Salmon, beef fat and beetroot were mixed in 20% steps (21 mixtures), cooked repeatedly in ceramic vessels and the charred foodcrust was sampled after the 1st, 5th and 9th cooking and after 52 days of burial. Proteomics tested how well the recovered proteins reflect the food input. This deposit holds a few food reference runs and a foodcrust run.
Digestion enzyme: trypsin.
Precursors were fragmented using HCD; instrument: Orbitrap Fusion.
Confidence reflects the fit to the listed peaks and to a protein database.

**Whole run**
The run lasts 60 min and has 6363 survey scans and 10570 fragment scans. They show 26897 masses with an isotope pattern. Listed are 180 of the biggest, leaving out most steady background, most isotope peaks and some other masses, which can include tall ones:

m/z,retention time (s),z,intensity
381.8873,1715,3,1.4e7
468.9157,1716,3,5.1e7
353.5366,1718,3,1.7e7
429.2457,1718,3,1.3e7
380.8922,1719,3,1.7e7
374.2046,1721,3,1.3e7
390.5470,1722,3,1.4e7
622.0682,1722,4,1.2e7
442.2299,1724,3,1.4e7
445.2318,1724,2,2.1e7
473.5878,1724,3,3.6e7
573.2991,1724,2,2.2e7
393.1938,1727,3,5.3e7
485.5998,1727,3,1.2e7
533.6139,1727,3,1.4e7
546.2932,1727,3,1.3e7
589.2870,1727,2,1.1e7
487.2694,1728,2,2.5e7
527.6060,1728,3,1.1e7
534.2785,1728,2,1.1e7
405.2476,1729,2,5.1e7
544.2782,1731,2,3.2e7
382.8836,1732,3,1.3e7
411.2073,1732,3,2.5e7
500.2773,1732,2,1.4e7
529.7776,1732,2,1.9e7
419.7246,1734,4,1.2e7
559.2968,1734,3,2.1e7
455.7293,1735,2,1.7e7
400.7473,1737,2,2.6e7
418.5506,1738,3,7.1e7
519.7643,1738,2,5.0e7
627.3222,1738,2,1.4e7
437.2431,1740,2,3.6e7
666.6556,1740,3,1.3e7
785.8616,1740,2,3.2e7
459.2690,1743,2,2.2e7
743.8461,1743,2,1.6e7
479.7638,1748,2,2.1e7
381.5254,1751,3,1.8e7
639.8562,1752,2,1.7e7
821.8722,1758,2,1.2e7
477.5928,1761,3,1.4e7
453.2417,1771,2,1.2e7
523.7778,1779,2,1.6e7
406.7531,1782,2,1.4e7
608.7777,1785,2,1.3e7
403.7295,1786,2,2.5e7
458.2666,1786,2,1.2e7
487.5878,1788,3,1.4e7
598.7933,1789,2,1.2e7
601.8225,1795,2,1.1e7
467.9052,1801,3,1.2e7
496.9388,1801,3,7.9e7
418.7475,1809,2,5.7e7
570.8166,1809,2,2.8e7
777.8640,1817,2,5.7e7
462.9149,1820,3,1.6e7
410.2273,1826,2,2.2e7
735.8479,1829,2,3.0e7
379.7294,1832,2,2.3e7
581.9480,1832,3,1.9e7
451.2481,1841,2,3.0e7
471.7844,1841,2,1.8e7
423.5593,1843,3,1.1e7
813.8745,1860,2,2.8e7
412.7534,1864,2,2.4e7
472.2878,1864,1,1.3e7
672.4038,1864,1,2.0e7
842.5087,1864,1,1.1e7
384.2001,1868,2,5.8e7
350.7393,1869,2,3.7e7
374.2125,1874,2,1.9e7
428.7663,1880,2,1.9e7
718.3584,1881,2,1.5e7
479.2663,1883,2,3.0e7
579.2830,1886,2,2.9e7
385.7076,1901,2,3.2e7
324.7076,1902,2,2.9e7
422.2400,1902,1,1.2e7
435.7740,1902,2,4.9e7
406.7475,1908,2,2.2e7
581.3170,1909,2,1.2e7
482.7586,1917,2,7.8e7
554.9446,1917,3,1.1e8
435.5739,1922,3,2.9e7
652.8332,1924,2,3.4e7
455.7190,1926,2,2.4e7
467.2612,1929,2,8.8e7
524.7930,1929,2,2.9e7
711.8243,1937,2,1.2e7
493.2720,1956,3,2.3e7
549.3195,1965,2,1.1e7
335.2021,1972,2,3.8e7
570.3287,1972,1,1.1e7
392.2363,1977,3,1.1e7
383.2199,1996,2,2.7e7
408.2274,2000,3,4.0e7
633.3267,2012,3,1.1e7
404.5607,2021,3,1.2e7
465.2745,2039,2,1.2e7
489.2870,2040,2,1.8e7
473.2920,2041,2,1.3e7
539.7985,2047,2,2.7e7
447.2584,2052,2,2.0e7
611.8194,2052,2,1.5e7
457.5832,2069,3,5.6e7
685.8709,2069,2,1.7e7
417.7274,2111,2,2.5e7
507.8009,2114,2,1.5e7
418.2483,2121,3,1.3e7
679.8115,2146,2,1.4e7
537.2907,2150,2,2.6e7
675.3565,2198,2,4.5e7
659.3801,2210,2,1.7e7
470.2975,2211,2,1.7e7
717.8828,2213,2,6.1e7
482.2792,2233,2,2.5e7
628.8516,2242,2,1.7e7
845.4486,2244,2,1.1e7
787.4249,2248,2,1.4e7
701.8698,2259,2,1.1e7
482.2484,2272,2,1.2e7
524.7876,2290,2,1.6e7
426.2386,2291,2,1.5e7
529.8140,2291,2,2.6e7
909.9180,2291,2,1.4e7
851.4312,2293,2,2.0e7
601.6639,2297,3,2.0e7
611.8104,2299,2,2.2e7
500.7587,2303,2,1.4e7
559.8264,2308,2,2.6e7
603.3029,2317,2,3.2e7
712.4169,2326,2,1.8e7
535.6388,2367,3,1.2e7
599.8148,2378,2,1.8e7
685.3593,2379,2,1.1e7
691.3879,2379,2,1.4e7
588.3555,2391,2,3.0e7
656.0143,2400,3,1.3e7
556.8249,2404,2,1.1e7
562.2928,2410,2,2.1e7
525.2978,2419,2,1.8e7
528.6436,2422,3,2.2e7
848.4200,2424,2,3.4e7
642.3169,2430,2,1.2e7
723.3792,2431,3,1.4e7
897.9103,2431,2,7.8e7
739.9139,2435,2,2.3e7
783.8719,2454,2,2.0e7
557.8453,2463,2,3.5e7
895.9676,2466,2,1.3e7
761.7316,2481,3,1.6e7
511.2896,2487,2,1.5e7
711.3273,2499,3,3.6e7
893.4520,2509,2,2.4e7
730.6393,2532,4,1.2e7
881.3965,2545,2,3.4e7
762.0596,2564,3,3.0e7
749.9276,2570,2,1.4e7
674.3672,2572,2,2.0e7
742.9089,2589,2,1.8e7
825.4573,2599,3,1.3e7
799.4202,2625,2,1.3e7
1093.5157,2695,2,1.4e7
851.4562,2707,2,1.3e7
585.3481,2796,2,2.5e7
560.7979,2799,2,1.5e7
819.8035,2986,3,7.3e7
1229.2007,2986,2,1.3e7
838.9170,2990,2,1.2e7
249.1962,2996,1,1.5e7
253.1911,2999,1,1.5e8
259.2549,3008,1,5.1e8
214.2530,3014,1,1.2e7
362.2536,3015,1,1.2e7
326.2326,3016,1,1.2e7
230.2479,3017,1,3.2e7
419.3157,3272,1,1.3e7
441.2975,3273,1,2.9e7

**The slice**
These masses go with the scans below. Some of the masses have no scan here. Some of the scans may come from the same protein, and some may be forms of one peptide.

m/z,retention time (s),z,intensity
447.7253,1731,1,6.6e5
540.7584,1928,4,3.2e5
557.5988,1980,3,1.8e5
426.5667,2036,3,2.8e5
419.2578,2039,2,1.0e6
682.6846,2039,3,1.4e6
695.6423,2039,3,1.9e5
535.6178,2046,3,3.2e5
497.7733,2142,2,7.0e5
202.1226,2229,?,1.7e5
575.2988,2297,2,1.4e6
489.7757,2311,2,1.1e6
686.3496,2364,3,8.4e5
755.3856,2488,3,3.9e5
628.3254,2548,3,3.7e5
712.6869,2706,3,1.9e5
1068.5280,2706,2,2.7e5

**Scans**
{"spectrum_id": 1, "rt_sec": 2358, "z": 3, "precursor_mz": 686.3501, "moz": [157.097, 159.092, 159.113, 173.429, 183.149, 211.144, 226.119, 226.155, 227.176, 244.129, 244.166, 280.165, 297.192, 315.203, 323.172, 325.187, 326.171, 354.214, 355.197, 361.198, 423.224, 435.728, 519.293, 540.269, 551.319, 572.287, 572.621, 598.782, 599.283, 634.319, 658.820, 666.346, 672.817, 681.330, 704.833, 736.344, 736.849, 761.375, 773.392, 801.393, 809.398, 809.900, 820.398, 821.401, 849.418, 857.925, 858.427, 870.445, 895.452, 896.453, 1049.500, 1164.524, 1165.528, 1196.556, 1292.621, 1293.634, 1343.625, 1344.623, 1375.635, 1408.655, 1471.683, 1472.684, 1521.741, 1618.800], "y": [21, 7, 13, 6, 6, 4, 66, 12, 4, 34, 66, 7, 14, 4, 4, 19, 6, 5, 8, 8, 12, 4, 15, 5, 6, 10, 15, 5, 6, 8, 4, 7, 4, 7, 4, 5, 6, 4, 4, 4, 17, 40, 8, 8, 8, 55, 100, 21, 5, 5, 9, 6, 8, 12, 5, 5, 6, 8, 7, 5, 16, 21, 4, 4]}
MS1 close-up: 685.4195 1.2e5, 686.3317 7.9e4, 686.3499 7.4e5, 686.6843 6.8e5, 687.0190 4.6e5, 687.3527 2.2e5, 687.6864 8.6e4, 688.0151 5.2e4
Interpreted peaks: y2 244.166; y4 519.293; y5 634.319; y6 820.398; y8 1049.500; y9 1164.524; y10 1292.621; y13++ 809.398; y14++ 857.925; b2 157.097; b3 244.129; y2-H2O 226.155; y3-H2O 354.214; y3-NH3 355.197; y14-NH3++ 849.418; b3-H2O 226.119; b4-H2O 325.187; internal-PL-CO 183.149; internal-PL 211.144; internal-PLD 326.171; internal-PPLD 423.224; internal-PPLDK 551.319; internal-PPLDKD 666.346; W immonium 159.092; y14++ 13C 858.427; y9 13C 1165.528; y10 13C 1293.634
Sequences that fit:
  GVSVPPLDKDTQWDFQPK	confident

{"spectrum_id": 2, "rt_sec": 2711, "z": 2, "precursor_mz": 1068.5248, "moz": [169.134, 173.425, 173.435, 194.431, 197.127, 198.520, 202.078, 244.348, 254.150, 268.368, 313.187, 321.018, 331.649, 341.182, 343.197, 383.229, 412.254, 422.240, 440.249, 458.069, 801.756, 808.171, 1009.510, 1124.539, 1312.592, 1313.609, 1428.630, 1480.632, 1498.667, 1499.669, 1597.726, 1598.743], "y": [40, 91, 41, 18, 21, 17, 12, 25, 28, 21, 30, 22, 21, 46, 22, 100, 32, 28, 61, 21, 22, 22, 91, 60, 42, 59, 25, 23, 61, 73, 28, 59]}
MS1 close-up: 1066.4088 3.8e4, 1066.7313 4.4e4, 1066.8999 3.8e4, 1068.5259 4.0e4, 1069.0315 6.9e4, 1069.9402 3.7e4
Interpreted peaks: y9 1009.510; y10 1124.539; y12 1312.592; y14 1498.667; y15 1597.726; b4 341.182; b5 440.249; y14-H2O 1480.632; b5-H2O 422.240; a4 313.187; a5 412.254; internal-GPV 254.150; y14 13C 1499.669
Sequences that fit:
  VSGPVVVADGMN[Deamidated]GAAMYELVR	fairly confident

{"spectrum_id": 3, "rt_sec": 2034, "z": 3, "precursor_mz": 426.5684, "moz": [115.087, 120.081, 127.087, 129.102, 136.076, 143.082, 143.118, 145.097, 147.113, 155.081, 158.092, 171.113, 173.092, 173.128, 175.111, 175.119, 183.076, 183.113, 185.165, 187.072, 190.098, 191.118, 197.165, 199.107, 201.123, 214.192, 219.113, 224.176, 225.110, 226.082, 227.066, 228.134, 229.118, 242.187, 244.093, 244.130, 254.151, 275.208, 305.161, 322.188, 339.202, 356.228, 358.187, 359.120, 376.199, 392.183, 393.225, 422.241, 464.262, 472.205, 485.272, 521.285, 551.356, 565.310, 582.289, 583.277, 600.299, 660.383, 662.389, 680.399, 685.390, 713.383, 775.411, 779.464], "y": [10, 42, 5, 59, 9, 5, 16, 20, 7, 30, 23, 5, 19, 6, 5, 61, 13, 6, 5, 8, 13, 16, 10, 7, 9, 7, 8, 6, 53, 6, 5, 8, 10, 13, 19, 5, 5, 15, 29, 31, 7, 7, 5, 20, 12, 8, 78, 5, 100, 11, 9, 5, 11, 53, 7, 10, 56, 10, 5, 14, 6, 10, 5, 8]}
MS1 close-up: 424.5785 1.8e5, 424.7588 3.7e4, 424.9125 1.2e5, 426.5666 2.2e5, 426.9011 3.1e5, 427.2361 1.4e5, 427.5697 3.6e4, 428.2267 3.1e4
Interpreted peaks: y1 175.119; y2 322.188; y3 393.225; y4 464.262; y5 565.310; b2 242.187; b3 356.228; b4 485.272; b5 600.299; b6 713.383; y1-NH3 158.092; y2-NH3 305.161; y3-NH3 376.199; y6-H2O 660.383; y7-H2O 775.411; b2-H2O 224.176; b3-NH3 339.202; b5-H2O 582.289; b5-NH3 583.277; a2 214.192; a6 685.390; internal-AA-CO 115.087; internal-AA 143.082; internal-TA-CO 145.097; internal-TA-H2O 155.081; internal-TA 173.092; internal-AF-CO 191.118; internal-DL-CO 201.123; internal-AF 219.113; internal-NE-H2O 226.082; internal-LN 228.134; internal-DL 229.118; internal-NE 244.093; internal-TAA 244.130; internal-NED 359.120; internal-LNED 472.205; F immonium 120.081
Sequences that fit:
  KLNEDLTAAFR	confident

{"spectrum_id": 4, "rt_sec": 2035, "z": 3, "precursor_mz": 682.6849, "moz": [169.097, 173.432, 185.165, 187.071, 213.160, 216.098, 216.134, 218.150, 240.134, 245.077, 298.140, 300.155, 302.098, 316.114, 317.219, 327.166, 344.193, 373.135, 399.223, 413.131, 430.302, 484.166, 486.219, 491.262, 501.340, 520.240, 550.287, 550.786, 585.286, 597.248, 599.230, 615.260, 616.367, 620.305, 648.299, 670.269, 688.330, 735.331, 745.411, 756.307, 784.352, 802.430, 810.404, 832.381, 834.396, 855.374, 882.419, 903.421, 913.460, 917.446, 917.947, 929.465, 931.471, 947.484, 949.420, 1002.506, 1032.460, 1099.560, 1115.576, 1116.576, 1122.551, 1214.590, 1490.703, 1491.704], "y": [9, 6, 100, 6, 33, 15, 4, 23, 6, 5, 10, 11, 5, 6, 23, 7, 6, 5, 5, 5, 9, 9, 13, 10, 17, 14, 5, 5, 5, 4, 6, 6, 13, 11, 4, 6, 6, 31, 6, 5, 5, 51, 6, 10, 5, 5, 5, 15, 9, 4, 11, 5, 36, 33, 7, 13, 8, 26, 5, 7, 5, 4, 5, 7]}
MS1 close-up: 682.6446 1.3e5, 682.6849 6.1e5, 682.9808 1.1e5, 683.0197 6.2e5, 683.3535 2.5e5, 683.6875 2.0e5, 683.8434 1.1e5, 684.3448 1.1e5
Interpreted peaks: y2 218.150; y3 317.219; y4 430.302; y5 501.340; y6 616.367; y7 745.411; y8 802.430; y9 931.471; y10 1002.506; y11 1099.560; y11++ 550.287; y12 1214.590; y14 1490.703; y17++ 917.446; b2 213.160; b8 947.484; b10 1115.576; y9-H2O 913.460; b8-H2O 929.465; a2 185.165; internal-PA 169.097; internal-EG 187.071; internal-SQ 216.098; internal-ED 245.077; internal-PAE 298.140; internal-DAL 300.155; internal-GED 302.098; internal-EGE 316.114; internal-SQK 344.193; internal-GEDA 373.135; internal-DALV 399.223; internal-SQKF 491.262; internal-KFED 520.240; internal-PAEGED 599.230; y11++ 13C 550.786; b10 13C 1116.576; y14 13C 1491.704
Sequences that fit:
  LVSQKFEDPAEGEDALVAK	confident

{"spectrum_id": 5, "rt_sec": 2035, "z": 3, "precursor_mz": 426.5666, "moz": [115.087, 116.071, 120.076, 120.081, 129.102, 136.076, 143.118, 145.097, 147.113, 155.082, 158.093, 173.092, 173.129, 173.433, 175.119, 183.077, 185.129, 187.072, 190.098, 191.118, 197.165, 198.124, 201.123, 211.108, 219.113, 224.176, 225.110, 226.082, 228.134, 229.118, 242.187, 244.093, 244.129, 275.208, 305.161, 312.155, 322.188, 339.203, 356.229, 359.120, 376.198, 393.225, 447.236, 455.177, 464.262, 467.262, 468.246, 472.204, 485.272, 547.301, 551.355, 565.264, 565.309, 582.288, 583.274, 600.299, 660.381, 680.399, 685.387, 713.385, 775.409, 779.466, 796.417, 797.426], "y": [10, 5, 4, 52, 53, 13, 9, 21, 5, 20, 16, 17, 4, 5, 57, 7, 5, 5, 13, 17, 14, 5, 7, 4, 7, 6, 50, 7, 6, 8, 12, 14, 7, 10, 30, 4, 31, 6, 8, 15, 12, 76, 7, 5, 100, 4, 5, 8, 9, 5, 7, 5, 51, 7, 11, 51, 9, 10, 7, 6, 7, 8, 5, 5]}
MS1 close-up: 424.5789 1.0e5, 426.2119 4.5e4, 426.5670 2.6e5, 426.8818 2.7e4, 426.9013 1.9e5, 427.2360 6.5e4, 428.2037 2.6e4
Same precursor as scan 3 and at about the same time. Recurring here: scan 3's b4, b5, b6, y1, y2, y3, y4 and y5.
Interpreted peaks: y1 175.119; y2 322.188; y3 393.225; y4 464.262; y5 565.309; b2 242.187; b3 356.229; b4 485.272; b5 600.299; b6 713.385; y1-NH3 158.093; y2-NH3 305.161; y3-NH3 376.198; y4-NH3 447.236; y5-H2O 547.301; y6-H2O 660.381; y7-H2O 775.409; b2-H2O 224.176; b3-NH3 339.203; b4-H2O 467.262; b4-NH3 468.246; b5-H2O 582.288; b5-NH3 583.274; b7-H2O 796.417; a6 685.387; internal-TA-CO 145.097; internal-TA-H2O 155.082; internal-TA 173.092; internal-AF-CO 191.118; internal-DL-CO 201.123; internal-AF 219.113; internal-NE-H2O 226.082; internal-LN 228.134; internal-DL 229.118; internal-NE 244.093; internal-TAA 244.129; internal-NED 359.120; internal-LNED 472.204; F immonium 120.081; b7-H2O 13C 797.426
Sequences that fit:
  KLNEDLTAAFR	confident

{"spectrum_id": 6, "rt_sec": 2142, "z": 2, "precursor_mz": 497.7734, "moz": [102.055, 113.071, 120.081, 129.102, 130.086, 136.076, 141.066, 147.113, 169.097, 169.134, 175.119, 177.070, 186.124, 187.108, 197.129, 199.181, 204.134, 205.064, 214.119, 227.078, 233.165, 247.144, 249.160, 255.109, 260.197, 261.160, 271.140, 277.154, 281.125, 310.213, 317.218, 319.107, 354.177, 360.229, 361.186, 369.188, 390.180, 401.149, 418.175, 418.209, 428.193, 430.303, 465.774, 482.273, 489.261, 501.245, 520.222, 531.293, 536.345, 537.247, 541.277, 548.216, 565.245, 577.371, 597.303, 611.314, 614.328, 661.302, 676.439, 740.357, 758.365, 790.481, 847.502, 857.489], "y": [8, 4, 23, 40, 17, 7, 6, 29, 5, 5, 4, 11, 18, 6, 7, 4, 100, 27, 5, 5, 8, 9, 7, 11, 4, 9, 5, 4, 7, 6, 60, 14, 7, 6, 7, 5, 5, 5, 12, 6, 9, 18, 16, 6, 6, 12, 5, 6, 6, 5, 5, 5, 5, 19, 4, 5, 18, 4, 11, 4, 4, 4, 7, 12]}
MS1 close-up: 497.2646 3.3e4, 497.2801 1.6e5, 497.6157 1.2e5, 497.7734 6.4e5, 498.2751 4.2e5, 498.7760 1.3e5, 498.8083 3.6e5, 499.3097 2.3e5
Interpreted peaks: y1 147.113; y2 204.134; y3 317.218; y4 430.303; y5 577.371; y6 676.439; y7 790.481; y8 847.502; b2 205.064; b3 319.107; b4 418.175; b5 565.245; y1-H2O 129.102; y1-NH3 130.086; y2-H2O 186.124; y2-NH3 187.108; b2-CH4SO 141.066; b3-CH4SO 255.109; b4-CH4SO 354.177; b4-NH3 401.149; b5-CH4SO 501.245; b5-NH3 548.216; b6-CH4SO 614.328; b6-NH3 661.302; a2 177.070; a4 390.180; a5 537.247; precursor-CH4SO++ 465.774; precursor-NH3++ 489.261; internal-NV 214.119; internal-FI-CO 233.165; internal-VF 247.144; internal-FI 261.160; internal-GNV 271.140; internal-VFI 360.229; internal-NVF 361.186; internal-GNVF 418.209; F immonium 120.081
Sequences that fit:
  M[Oxidation]GNVFIIGK	confident

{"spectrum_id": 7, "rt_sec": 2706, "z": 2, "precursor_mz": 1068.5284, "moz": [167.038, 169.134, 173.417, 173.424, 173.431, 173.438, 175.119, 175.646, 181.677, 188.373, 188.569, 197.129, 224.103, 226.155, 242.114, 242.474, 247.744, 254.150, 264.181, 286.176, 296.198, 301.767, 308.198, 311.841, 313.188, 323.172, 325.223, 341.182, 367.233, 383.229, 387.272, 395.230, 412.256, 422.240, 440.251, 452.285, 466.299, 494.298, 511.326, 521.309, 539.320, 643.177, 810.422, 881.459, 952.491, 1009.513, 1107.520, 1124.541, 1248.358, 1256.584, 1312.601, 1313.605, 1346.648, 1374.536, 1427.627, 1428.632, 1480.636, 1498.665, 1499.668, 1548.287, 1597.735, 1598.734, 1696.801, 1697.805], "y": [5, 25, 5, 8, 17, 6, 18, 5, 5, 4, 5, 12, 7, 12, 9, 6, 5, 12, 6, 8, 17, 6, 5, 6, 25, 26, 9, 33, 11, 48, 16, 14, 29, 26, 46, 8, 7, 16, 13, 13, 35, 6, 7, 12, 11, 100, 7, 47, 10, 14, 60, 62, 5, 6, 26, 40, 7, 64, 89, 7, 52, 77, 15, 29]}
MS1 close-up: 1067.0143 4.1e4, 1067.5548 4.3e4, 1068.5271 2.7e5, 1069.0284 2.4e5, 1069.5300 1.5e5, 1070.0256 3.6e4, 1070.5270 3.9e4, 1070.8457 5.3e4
The same precursor as scan 2 and at about the same time. Shared peaks include that scan's b4, b5, y9, y10, y12, y14 and y15.
Interpreted peaks: y1 175.119; y3 387.272; y6 810.422; y8 952.491; y9 1009.513; y10 1124.541; y12 1312.601; y13 1427.627; y14 1498.665; y15 1597.735; y16 1696.801; b4 341.182; b5 440.251; b6 539.320; y10-NH3 1107.520; b4-H2O 323.172; b5-H2O 422.240; b6-H2O 521.309; a4 313.188; a5 412.256; a6 511.326; internal-PV-CO 169.134; internal-PV 197.129; internal-SGP-H2O 224.103; internal-SGP 242.114; internal-GPV 254.150; internal-PVV 296.198; internal-PVVVA 466.299; y12 13C 1313.605; y13 13C 1428.632; y14 13C 1499.668; y15 13C 1598.734; y16 13C 1697.805
Sequences that fit:
  VSGPVVVADGMN[Deamidated]GAAMYELVR	confident

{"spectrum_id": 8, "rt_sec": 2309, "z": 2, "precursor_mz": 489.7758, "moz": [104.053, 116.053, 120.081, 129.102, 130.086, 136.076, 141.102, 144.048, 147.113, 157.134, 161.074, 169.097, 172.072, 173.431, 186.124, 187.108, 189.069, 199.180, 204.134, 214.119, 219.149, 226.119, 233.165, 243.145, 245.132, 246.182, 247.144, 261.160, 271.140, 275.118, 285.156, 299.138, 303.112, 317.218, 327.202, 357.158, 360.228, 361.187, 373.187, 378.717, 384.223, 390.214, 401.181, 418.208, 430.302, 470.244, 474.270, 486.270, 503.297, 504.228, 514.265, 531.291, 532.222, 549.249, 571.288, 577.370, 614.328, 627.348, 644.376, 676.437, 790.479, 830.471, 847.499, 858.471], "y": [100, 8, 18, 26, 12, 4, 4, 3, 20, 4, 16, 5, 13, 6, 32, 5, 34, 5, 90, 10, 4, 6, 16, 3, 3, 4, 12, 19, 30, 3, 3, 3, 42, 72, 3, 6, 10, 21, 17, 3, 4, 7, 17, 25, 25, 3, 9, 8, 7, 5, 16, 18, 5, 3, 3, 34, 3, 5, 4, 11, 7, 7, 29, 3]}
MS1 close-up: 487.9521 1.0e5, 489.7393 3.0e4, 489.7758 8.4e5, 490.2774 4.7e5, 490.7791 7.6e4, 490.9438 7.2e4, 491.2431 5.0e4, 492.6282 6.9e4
Relative to scan 6, the neutral mass is about 16.00 Da lighter. Recurring here: scan 6's y1, y2, y3, y4, y5, y6, y7 and y8. Moved by the same mass: that scan's b2 to 189.069, b3 to 303.112, b5 to 549.249.
Interpreted peaks: y1 147.113; y2 204.134; y3 317.218; y4 430.302; y5 577.370; y6 676.437; y7 790.479; y8 847.499; b2 189.069; b3 303.112; b5 549.249; y1-H2O 129.102; y1-NH3 130.086; y2-H2O 186.124; y2-NH3 187.108; y8-NH3 830.471; b5-NH3 532.222; a2 161.074; a3 275.118; internal-GN 172.072; internal-NV 214.119; internal-VF-CO 219.149; internal-FI-CO 233.165; internal-VF 247.144; internal-FI 261.160; internal-GNV 271.140; internal-VFI 360.228; internal-NVF 361.187; internal-GNVF 418.208; internal-NVFI 474.270; M immonium 104.053; F immonium 120.081
Sequences that fit:
  MGNVFIIGK	confident

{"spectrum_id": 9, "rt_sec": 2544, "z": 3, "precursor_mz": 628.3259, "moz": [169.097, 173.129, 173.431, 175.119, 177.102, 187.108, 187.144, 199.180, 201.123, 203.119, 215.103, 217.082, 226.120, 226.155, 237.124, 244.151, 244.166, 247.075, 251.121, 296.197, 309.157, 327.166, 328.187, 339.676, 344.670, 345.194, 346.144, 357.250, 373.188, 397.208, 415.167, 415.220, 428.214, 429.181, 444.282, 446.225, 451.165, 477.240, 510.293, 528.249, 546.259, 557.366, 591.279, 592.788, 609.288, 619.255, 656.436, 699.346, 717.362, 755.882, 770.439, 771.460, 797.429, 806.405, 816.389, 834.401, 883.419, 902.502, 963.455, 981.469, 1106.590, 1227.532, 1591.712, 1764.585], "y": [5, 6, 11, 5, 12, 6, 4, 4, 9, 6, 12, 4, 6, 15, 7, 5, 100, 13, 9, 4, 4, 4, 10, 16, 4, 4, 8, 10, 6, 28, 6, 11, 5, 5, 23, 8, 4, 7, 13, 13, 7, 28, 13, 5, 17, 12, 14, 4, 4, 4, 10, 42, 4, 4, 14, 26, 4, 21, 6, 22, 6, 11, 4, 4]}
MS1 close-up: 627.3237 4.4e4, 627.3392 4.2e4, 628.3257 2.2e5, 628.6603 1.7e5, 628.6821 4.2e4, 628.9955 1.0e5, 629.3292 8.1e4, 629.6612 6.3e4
Interpreted peaks: y2 244.166; y3 357.250; y4 444.282; y5 557.366; y6 656.436; y7 771.460; y8 902.502; y10 1106.590; b2 217.082; b4 446.225; b5 609.288; b8 834.401; b9 981.469; b11 1227.532; y2-H2O 226.155; b3-H2O 327.166; b4-H2O 428.214; b4-NH3++ 215.103; b5-H2O 591.279; b6-H2O++ 344.670; b8-H2O 816.389; b9-H2O 963.455; a8 806.405; internal-PA 169.097; internal-IS-CO 173.129; internal-IS 201.123; internal-PAG 226.120; internal-MD 247.075; internal-DVI 328.187; internal-MDV 346.144; internal-PAGF 373.188; internal-DVIS 415.220; internal-GFMD 451.165; internal-PAGFMD 619.255
Sequences that fit:
  TDKTYPAGFMDVISIPK	confident

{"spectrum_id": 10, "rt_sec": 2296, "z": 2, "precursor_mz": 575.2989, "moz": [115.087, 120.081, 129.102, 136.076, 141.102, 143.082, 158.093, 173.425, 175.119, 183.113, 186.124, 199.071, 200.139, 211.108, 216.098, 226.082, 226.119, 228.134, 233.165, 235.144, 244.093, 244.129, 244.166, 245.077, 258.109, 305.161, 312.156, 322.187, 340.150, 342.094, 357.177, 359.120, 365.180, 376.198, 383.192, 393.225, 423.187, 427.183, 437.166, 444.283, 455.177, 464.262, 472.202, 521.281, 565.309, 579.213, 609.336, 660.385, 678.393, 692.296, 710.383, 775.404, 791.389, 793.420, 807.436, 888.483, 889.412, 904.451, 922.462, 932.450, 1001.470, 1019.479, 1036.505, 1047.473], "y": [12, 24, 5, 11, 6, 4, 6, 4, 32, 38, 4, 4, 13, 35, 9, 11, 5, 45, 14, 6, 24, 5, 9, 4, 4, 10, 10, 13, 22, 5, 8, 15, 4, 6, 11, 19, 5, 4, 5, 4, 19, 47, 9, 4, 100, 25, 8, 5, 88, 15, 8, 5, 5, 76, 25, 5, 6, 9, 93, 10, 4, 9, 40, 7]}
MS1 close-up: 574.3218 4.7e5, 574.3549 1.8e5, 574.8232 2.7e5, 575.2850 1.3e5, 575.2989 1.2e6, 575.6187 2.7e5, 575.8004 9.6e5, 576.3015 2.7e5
Compared with scan 5, this peptide measures about 128.09 Da lighter. The peaks in common include that scan's y1, y2, y3, y4 and y5. Shifted by that mass: that scan's b3 to 228.134 (b2 here), b4 to 357.177 (b3 here), b5 to 472.202 (b4 here).
Interpreted peaks: y1 175.119; y2 322.187; y3 393.225; y4 464.262; y5 565.309; y6 678.393; y7 793.420; y8 922.462; y9 1036.505; b2 228.134; b3 357.177; b4 472.202; y1-NH3 158.093; y2-NH3 305.161; y3-NH3 376.198; y6-H2O 660.385; y7-H2O 775.404; y8-H2O 904.451; y9-NH3 1019.479; b2-NH3 211.108; b3-NH3 340.150; b4-NH3 455.177; a2 200.139; internal-AA-CO 115.087; internal-AA 143.082; internal-NE-CO 216.098; internal-NE-H2O 226.082; internal-TAA-H2O 226.119; internal-NE 244.093; internal-TAA 244.129; internal-ED 245.077; internal-NED 359.120; F immonium 120.081
Sequences that fit:
  LNEDLTAAFR	confident

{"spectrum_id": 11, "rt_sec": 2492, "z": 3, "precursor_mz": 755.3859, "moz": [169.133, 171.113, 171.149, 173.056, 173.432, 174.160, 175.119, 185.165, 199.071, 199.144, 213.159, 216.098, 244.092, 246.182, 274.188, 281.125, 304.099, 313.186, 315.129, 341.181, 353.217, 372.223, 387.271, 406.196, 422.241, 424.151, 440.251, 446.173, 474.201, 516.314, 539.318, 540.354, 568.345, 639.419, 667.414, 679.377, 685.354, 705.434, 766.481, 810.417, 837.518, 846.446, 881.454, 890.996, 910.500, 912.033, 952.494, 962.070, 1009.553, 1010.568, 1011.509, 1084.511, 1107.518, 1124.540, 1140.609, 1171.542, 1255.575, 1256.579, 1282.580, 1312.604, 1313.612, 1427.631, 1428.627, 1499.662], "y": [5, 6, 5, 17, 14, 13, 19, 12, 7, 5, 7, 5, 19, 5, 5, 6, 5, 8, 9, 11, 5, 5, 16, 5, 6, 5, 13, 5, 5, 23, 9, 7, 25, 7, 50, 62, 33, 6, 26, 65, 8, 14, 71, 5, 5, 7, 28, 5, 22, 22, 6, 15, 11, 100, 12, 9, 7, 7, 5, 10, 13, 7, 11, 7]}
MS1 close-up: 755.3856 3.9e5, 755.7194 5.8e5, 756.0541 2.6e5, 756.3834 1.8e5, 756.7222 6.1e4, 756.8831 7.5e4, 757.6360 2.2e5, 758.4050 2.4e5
Compared with scan 7, the neutral mass is about 128.09 Da heavier. Recurring here: scan 7's y1, y3, y6, y8, y10, y12 and y13. Shifted by that mass: that scan's b5 to 568.345 (b6 here), b6 to 667.414 (b7 here).
Interpreted peaks: y1 175.119; y2 274.188; y3 387.271; y4 516.314; y5 679.377; y6 810.417; y7 881.454; y8 952.494; y10 1124.540; y11 1255.575; y12 1312.604; y13 1427.631; b4 372.223; b6 568.345; b7 667.414; b8 766.481; b9 837.518; b12 1140.609; y10-NH3 1107.518; a7 639.419; internal-VA 171.113; internal-VV-CO 171.149; internal-DG 173.056; internal-LV-CO 185.165; internal-VV 199.144; internal-LV 213.159; internal-ADG 244.092; internal-DGM 304.099; internal-N[Deamidated]GAA 315.129; internal-VSGP 341.181; internal-GPVV 353.217; internal-YEL 406.196; internal-MYE 424.151; y11 13C 1256.579; y12 13C 1313.612; y13 13C 1428.627
Sequences that fit:
  KVSGPVVVADGMN[Deamidated]GAAMYELVR	fairly confident

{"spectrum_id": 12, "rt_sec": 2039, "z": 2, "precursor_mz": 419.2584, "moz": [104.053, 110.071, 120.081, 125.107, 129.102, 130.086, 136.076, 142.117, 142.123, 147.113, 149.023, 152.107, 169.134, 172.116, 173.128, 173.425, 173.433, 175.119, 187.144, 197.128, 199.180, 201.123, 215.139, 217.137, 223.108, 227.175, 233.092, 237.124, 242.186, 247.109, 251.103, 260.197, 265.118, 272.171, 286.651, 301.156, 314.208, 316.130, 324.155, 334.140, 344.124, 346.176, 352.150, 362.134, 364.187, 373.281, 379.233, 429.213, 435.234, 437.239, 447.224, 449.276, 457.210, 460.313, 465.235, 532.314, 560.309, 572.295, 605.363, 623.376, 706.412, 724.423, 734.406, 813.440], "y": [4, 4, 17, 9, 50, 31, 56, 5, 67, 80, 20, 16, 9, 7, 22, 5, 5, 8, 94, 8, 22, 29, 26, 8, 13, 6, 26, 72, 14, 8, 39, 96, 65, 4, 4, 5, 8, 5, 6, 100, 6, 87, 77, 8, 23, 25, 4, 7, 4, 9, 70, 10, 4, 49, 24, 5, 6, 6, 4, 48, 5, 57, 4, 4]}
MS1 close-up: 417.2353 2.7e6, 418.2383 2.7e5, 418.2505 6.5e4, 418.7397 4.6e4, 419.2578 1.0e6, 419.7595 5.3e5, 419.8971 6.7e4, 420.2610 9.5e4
Interpreted peaks: y1 147.113; y2 260.197; y3 373.281; y4 460.313; y5 623.376; y6 724.423; b2 215.139; b4 465.235; y1-H2O 129.102; y1-NH3 130.086; y2-H2O 242.186; y5-H2O 605.363; y6-H2O 706.412; b2-H2O 197.128; b4-H2O 447.224; b5-H2O 560.309; a2 187.144; a4 437.239; internal-SL-CO 173.128; internal-LI-CO 199.180; internal-SL 201.123; internal-YS-CO 223.108; internal-LI 227.175; internal-YS-H2O 233.092; internal-TY-CO 237.124; internal-TY-H2O 247.109; internal-YS 251.103; internal-TY 265.118; internal-SLI 314.208; internal-TYS-H2O 334.140; internal-YSL-H2O 346.176; internal-TYS 352.150; internal-YSL 364.187; Y immonium 136.076
Sequences that fit:
  ITYSLIK	confident

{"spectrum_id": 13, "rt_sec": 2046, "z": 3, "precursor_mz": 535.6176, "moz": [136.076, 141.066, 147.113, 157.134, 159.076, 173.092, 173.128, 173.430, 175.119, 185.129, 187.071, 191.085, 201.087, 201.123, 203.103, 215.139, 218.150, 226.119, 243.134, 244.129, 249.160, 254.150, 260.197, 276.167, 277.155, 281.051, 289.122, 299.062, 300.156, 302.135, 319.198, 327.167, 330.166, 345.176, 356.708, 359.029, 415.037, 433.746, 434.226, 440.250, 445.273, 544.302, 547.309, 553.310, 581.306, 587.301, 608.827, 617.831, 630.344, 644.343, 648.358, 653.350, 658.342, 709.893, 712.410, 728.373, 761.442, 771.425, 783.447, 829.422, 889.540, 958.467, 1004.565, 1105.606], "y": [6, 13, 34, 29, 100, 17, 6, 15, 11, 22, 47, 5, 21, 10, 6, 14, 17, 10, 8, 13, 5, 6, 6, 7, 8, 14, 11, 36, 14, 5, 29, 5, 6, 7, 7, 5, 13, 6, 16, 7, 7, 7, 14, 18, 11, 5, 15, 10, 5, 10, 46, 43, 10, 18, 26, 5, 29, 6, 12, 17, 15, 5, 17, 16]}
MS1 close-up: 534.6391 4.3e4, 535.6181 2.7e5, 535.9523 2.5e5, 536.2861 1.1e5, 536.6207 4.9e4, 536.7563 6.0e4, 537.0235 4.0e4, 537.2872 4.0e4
Interpreted peaks: y1 147.113; y2 218.150; y3 319.198; y4 434.226; y5 547.309; y6 648.358; y7 761.442; y8 889.540; y8++ 445.273; y9 1004.565; y10 1105.606; y10++ 553.310; y11++ 617.831; y12++ 653.350; y13++ 709.893; b2 187.071; b3 300.156; y2-NH3 201.123; y6-H2O 630.344; y10-H2O++ 544.302; y11-H2O++ 608.827; y12-H2O++ 644.343; a2 159.076; internal-AL-CO 157.134; internal-TA 173.092; internal-AL 185.129; internal-AE 201.087; internal-IT 215.139; internal-DK 244.129; internal-AET 302.135; internal-TDK-H2O 327.167; internal-TLD 330.166; internal-TDK 345.176
Sequences that fit:
  DALAETDKITLDTAK	confident

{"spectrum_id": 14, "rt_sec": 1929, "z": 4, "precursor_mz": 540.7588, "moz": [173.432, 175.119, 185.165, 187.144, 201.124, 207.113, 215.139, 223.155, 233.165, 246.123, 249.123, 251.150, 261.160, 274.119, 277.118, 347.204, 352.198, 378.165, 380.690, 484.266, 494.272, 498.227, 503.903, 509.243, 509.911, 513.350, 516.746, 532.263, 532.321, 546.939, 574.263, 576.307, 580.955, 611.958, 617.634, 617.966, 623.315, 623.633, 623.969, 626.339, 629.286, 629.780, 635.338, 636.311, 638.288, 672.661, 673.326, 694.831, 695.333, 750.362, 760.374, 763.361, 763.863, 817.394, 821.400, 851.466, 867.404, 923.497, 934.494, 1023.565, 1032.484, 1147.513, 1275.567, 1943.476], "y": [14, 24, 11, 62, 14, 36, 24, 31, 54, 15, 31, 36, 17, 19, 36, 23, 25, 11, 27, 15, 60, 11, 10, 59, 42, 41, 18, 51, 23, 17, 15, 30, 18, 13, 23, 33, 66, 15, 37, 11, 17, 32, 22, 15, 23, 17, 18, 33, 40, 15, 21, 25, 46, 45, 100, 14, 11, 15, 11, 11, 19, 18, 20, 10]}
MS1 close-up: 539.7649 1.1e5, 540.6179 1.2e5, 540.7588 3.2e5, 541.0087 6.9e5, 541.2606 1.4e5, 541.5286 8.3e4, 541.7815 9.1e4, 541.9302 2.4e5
Interpreted peaks: y1 175.119; y3 347.204; y4 494.272; y5 623.315; y6 760.374; y6++ 380.690; y7 817.394; y9 1032.484; y9++ 516.746; y10 1147.513; y10++ 574.263; y11 1275.567; y11++ 638.288; y12++ 694.831; y13++ 763.361; y13+++ 509.243; y14+++ 546.939; y16+++ 623.633; y17+++ 672.661; y11-H2O++ 629.286; y11-NH3++ 629.780; b3-H2O 274.119; internal-TIH 352.198; internal-FET 378.165; y12++ 13C 695.333
Sequences that fit:
  GSFETIHIQDSQGHEFATR	confident

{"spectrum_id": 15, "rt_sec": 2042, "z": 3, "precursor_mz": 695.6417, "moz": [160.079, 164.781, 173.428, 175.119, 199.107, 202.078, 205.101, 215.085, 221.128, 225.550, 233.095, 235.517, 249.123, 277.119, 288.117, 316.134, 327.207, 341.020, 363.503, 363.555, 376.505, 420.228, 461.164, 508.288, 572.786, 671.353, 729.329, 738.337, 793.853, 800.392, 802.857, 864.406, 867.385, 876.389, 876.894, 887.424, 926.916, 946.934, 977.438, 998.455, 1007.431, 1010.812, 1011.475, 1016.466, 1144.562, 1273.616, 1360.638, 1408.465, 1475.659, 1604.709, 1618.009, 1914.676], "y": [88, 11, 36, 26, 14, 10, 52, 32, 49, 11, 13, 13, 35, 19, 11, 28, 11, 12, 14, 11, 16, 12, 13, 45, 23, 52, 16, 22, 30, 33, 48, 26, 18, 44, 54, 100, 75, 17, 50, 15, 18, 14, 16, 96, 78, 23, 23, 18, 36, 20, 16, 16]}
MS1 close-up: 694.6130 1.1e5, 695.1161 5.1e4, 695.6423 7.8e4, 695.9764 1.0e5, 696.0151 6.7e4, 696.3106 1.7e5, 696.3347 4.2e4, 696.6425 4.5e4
Interpreted peaks: y1 175.119; y4 508.288; y5 671.353; y6 800.392; y7 887.424; y8 1016.466; y9 1144.562; y9++ 572.786; y10 1273.616; y11 1360.638; y12 1475.659; y12++ 738.337; y13 1604.709; y13++ 802.857; y14++ 876.389; y15++ 926.916; y16++ 977.438; b2 233.095; y8-H2O 998.455; y12-H2O++ 729.329; y13-H2O++ 793.853; y14-H2O++ 867.385; b2-H2O 215.085; b3-H2O 316.134; a2 205.101; internal-TF-CO 221.128; internal-TF 249.123; internal-FE 277.119; y14++ 13C 876.894
Sequences that fit:
  MTTFEDSEKESEYGYIR	confident

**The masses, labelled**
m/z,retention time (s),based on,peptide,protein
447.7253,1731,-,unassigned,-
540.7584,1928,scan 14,GSFETIHIQDSQGHEFATR,40S ribosomal protein S4 (A0A0J8B7M5)
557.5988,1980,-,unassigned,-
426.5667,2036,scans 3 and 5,KLNEDLTAAFR,V-type proton ATPase catalytic subunit A (Q39442)
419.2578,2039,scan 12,ITYSLIK,V-type proton ATPase catalytic subunit A (Q39442)
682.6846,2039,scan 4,LVSQKFEDPAEGEDALVAK,V-type proton ATPase catalytic subunit A (Q39442)
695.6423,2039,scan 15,MTTFEDSEKESEYGYIR,V-type proton ATPase catalytic subunit A (Q39442)
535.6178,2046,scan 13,DALAETDKITLDTAK,V-type proton ATPase catalytic subunit A (Q39442)
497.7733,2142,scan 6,M[Oxidation]GNVFIIGK,40S ribosomal protein S4 (A0A0J8B7M5)
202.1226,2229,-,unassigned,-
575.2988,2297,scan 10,LNEDLTAAFR,V-type proton ATPase catalytic subunit A (Q39442)
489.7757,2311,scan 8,MGNVFIIGK,40S ribosomal protein S4 (A0A0J8B7M5)
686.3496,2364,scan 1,GVSVPPLDKDTQWDFQPK,V-type proton ATPase catalytic subunit A (Q39442)
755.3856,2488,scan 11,KVSGPVVVADGMN[Deamidated]GAAMYELVR,V-type proton ATPase catalytic subunit A (Q39442)
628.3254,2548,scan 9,TDKTYPAGFMDVISIPK,40S ribosomal protein S4 (A0A0J8B7M5)
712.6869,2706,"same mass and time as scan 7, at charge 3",VSGPVVVADGMN[Deamidated]GAAMYELVR,V-type proton ATPase catalytic subunit A (Q39442)
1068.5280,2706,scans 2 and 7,VSGPVVVADGMN[Deamidated]GAAMYELVR,V-type proton ATPase catalytic subunit A (Q39442)

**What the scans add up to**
- Scans 1, 2, 3, 4, 5, 7, 10, 11, 12, 13 and 15: 9 peptides of V-type proton ATPase catalytic subunit A (Q39442). These scans cover residues 9-47, 124-141, 502-516, 569-575, 585-603 and 606-616 of its 623 residues.
- Scans 6, 8, 9 and 14: 3 peptides of 40S ribosomal protein S4 (BVRB_004870, A0A0J8B7M5). These scans cover residues 78-94 and 203-230 of its 262 residues.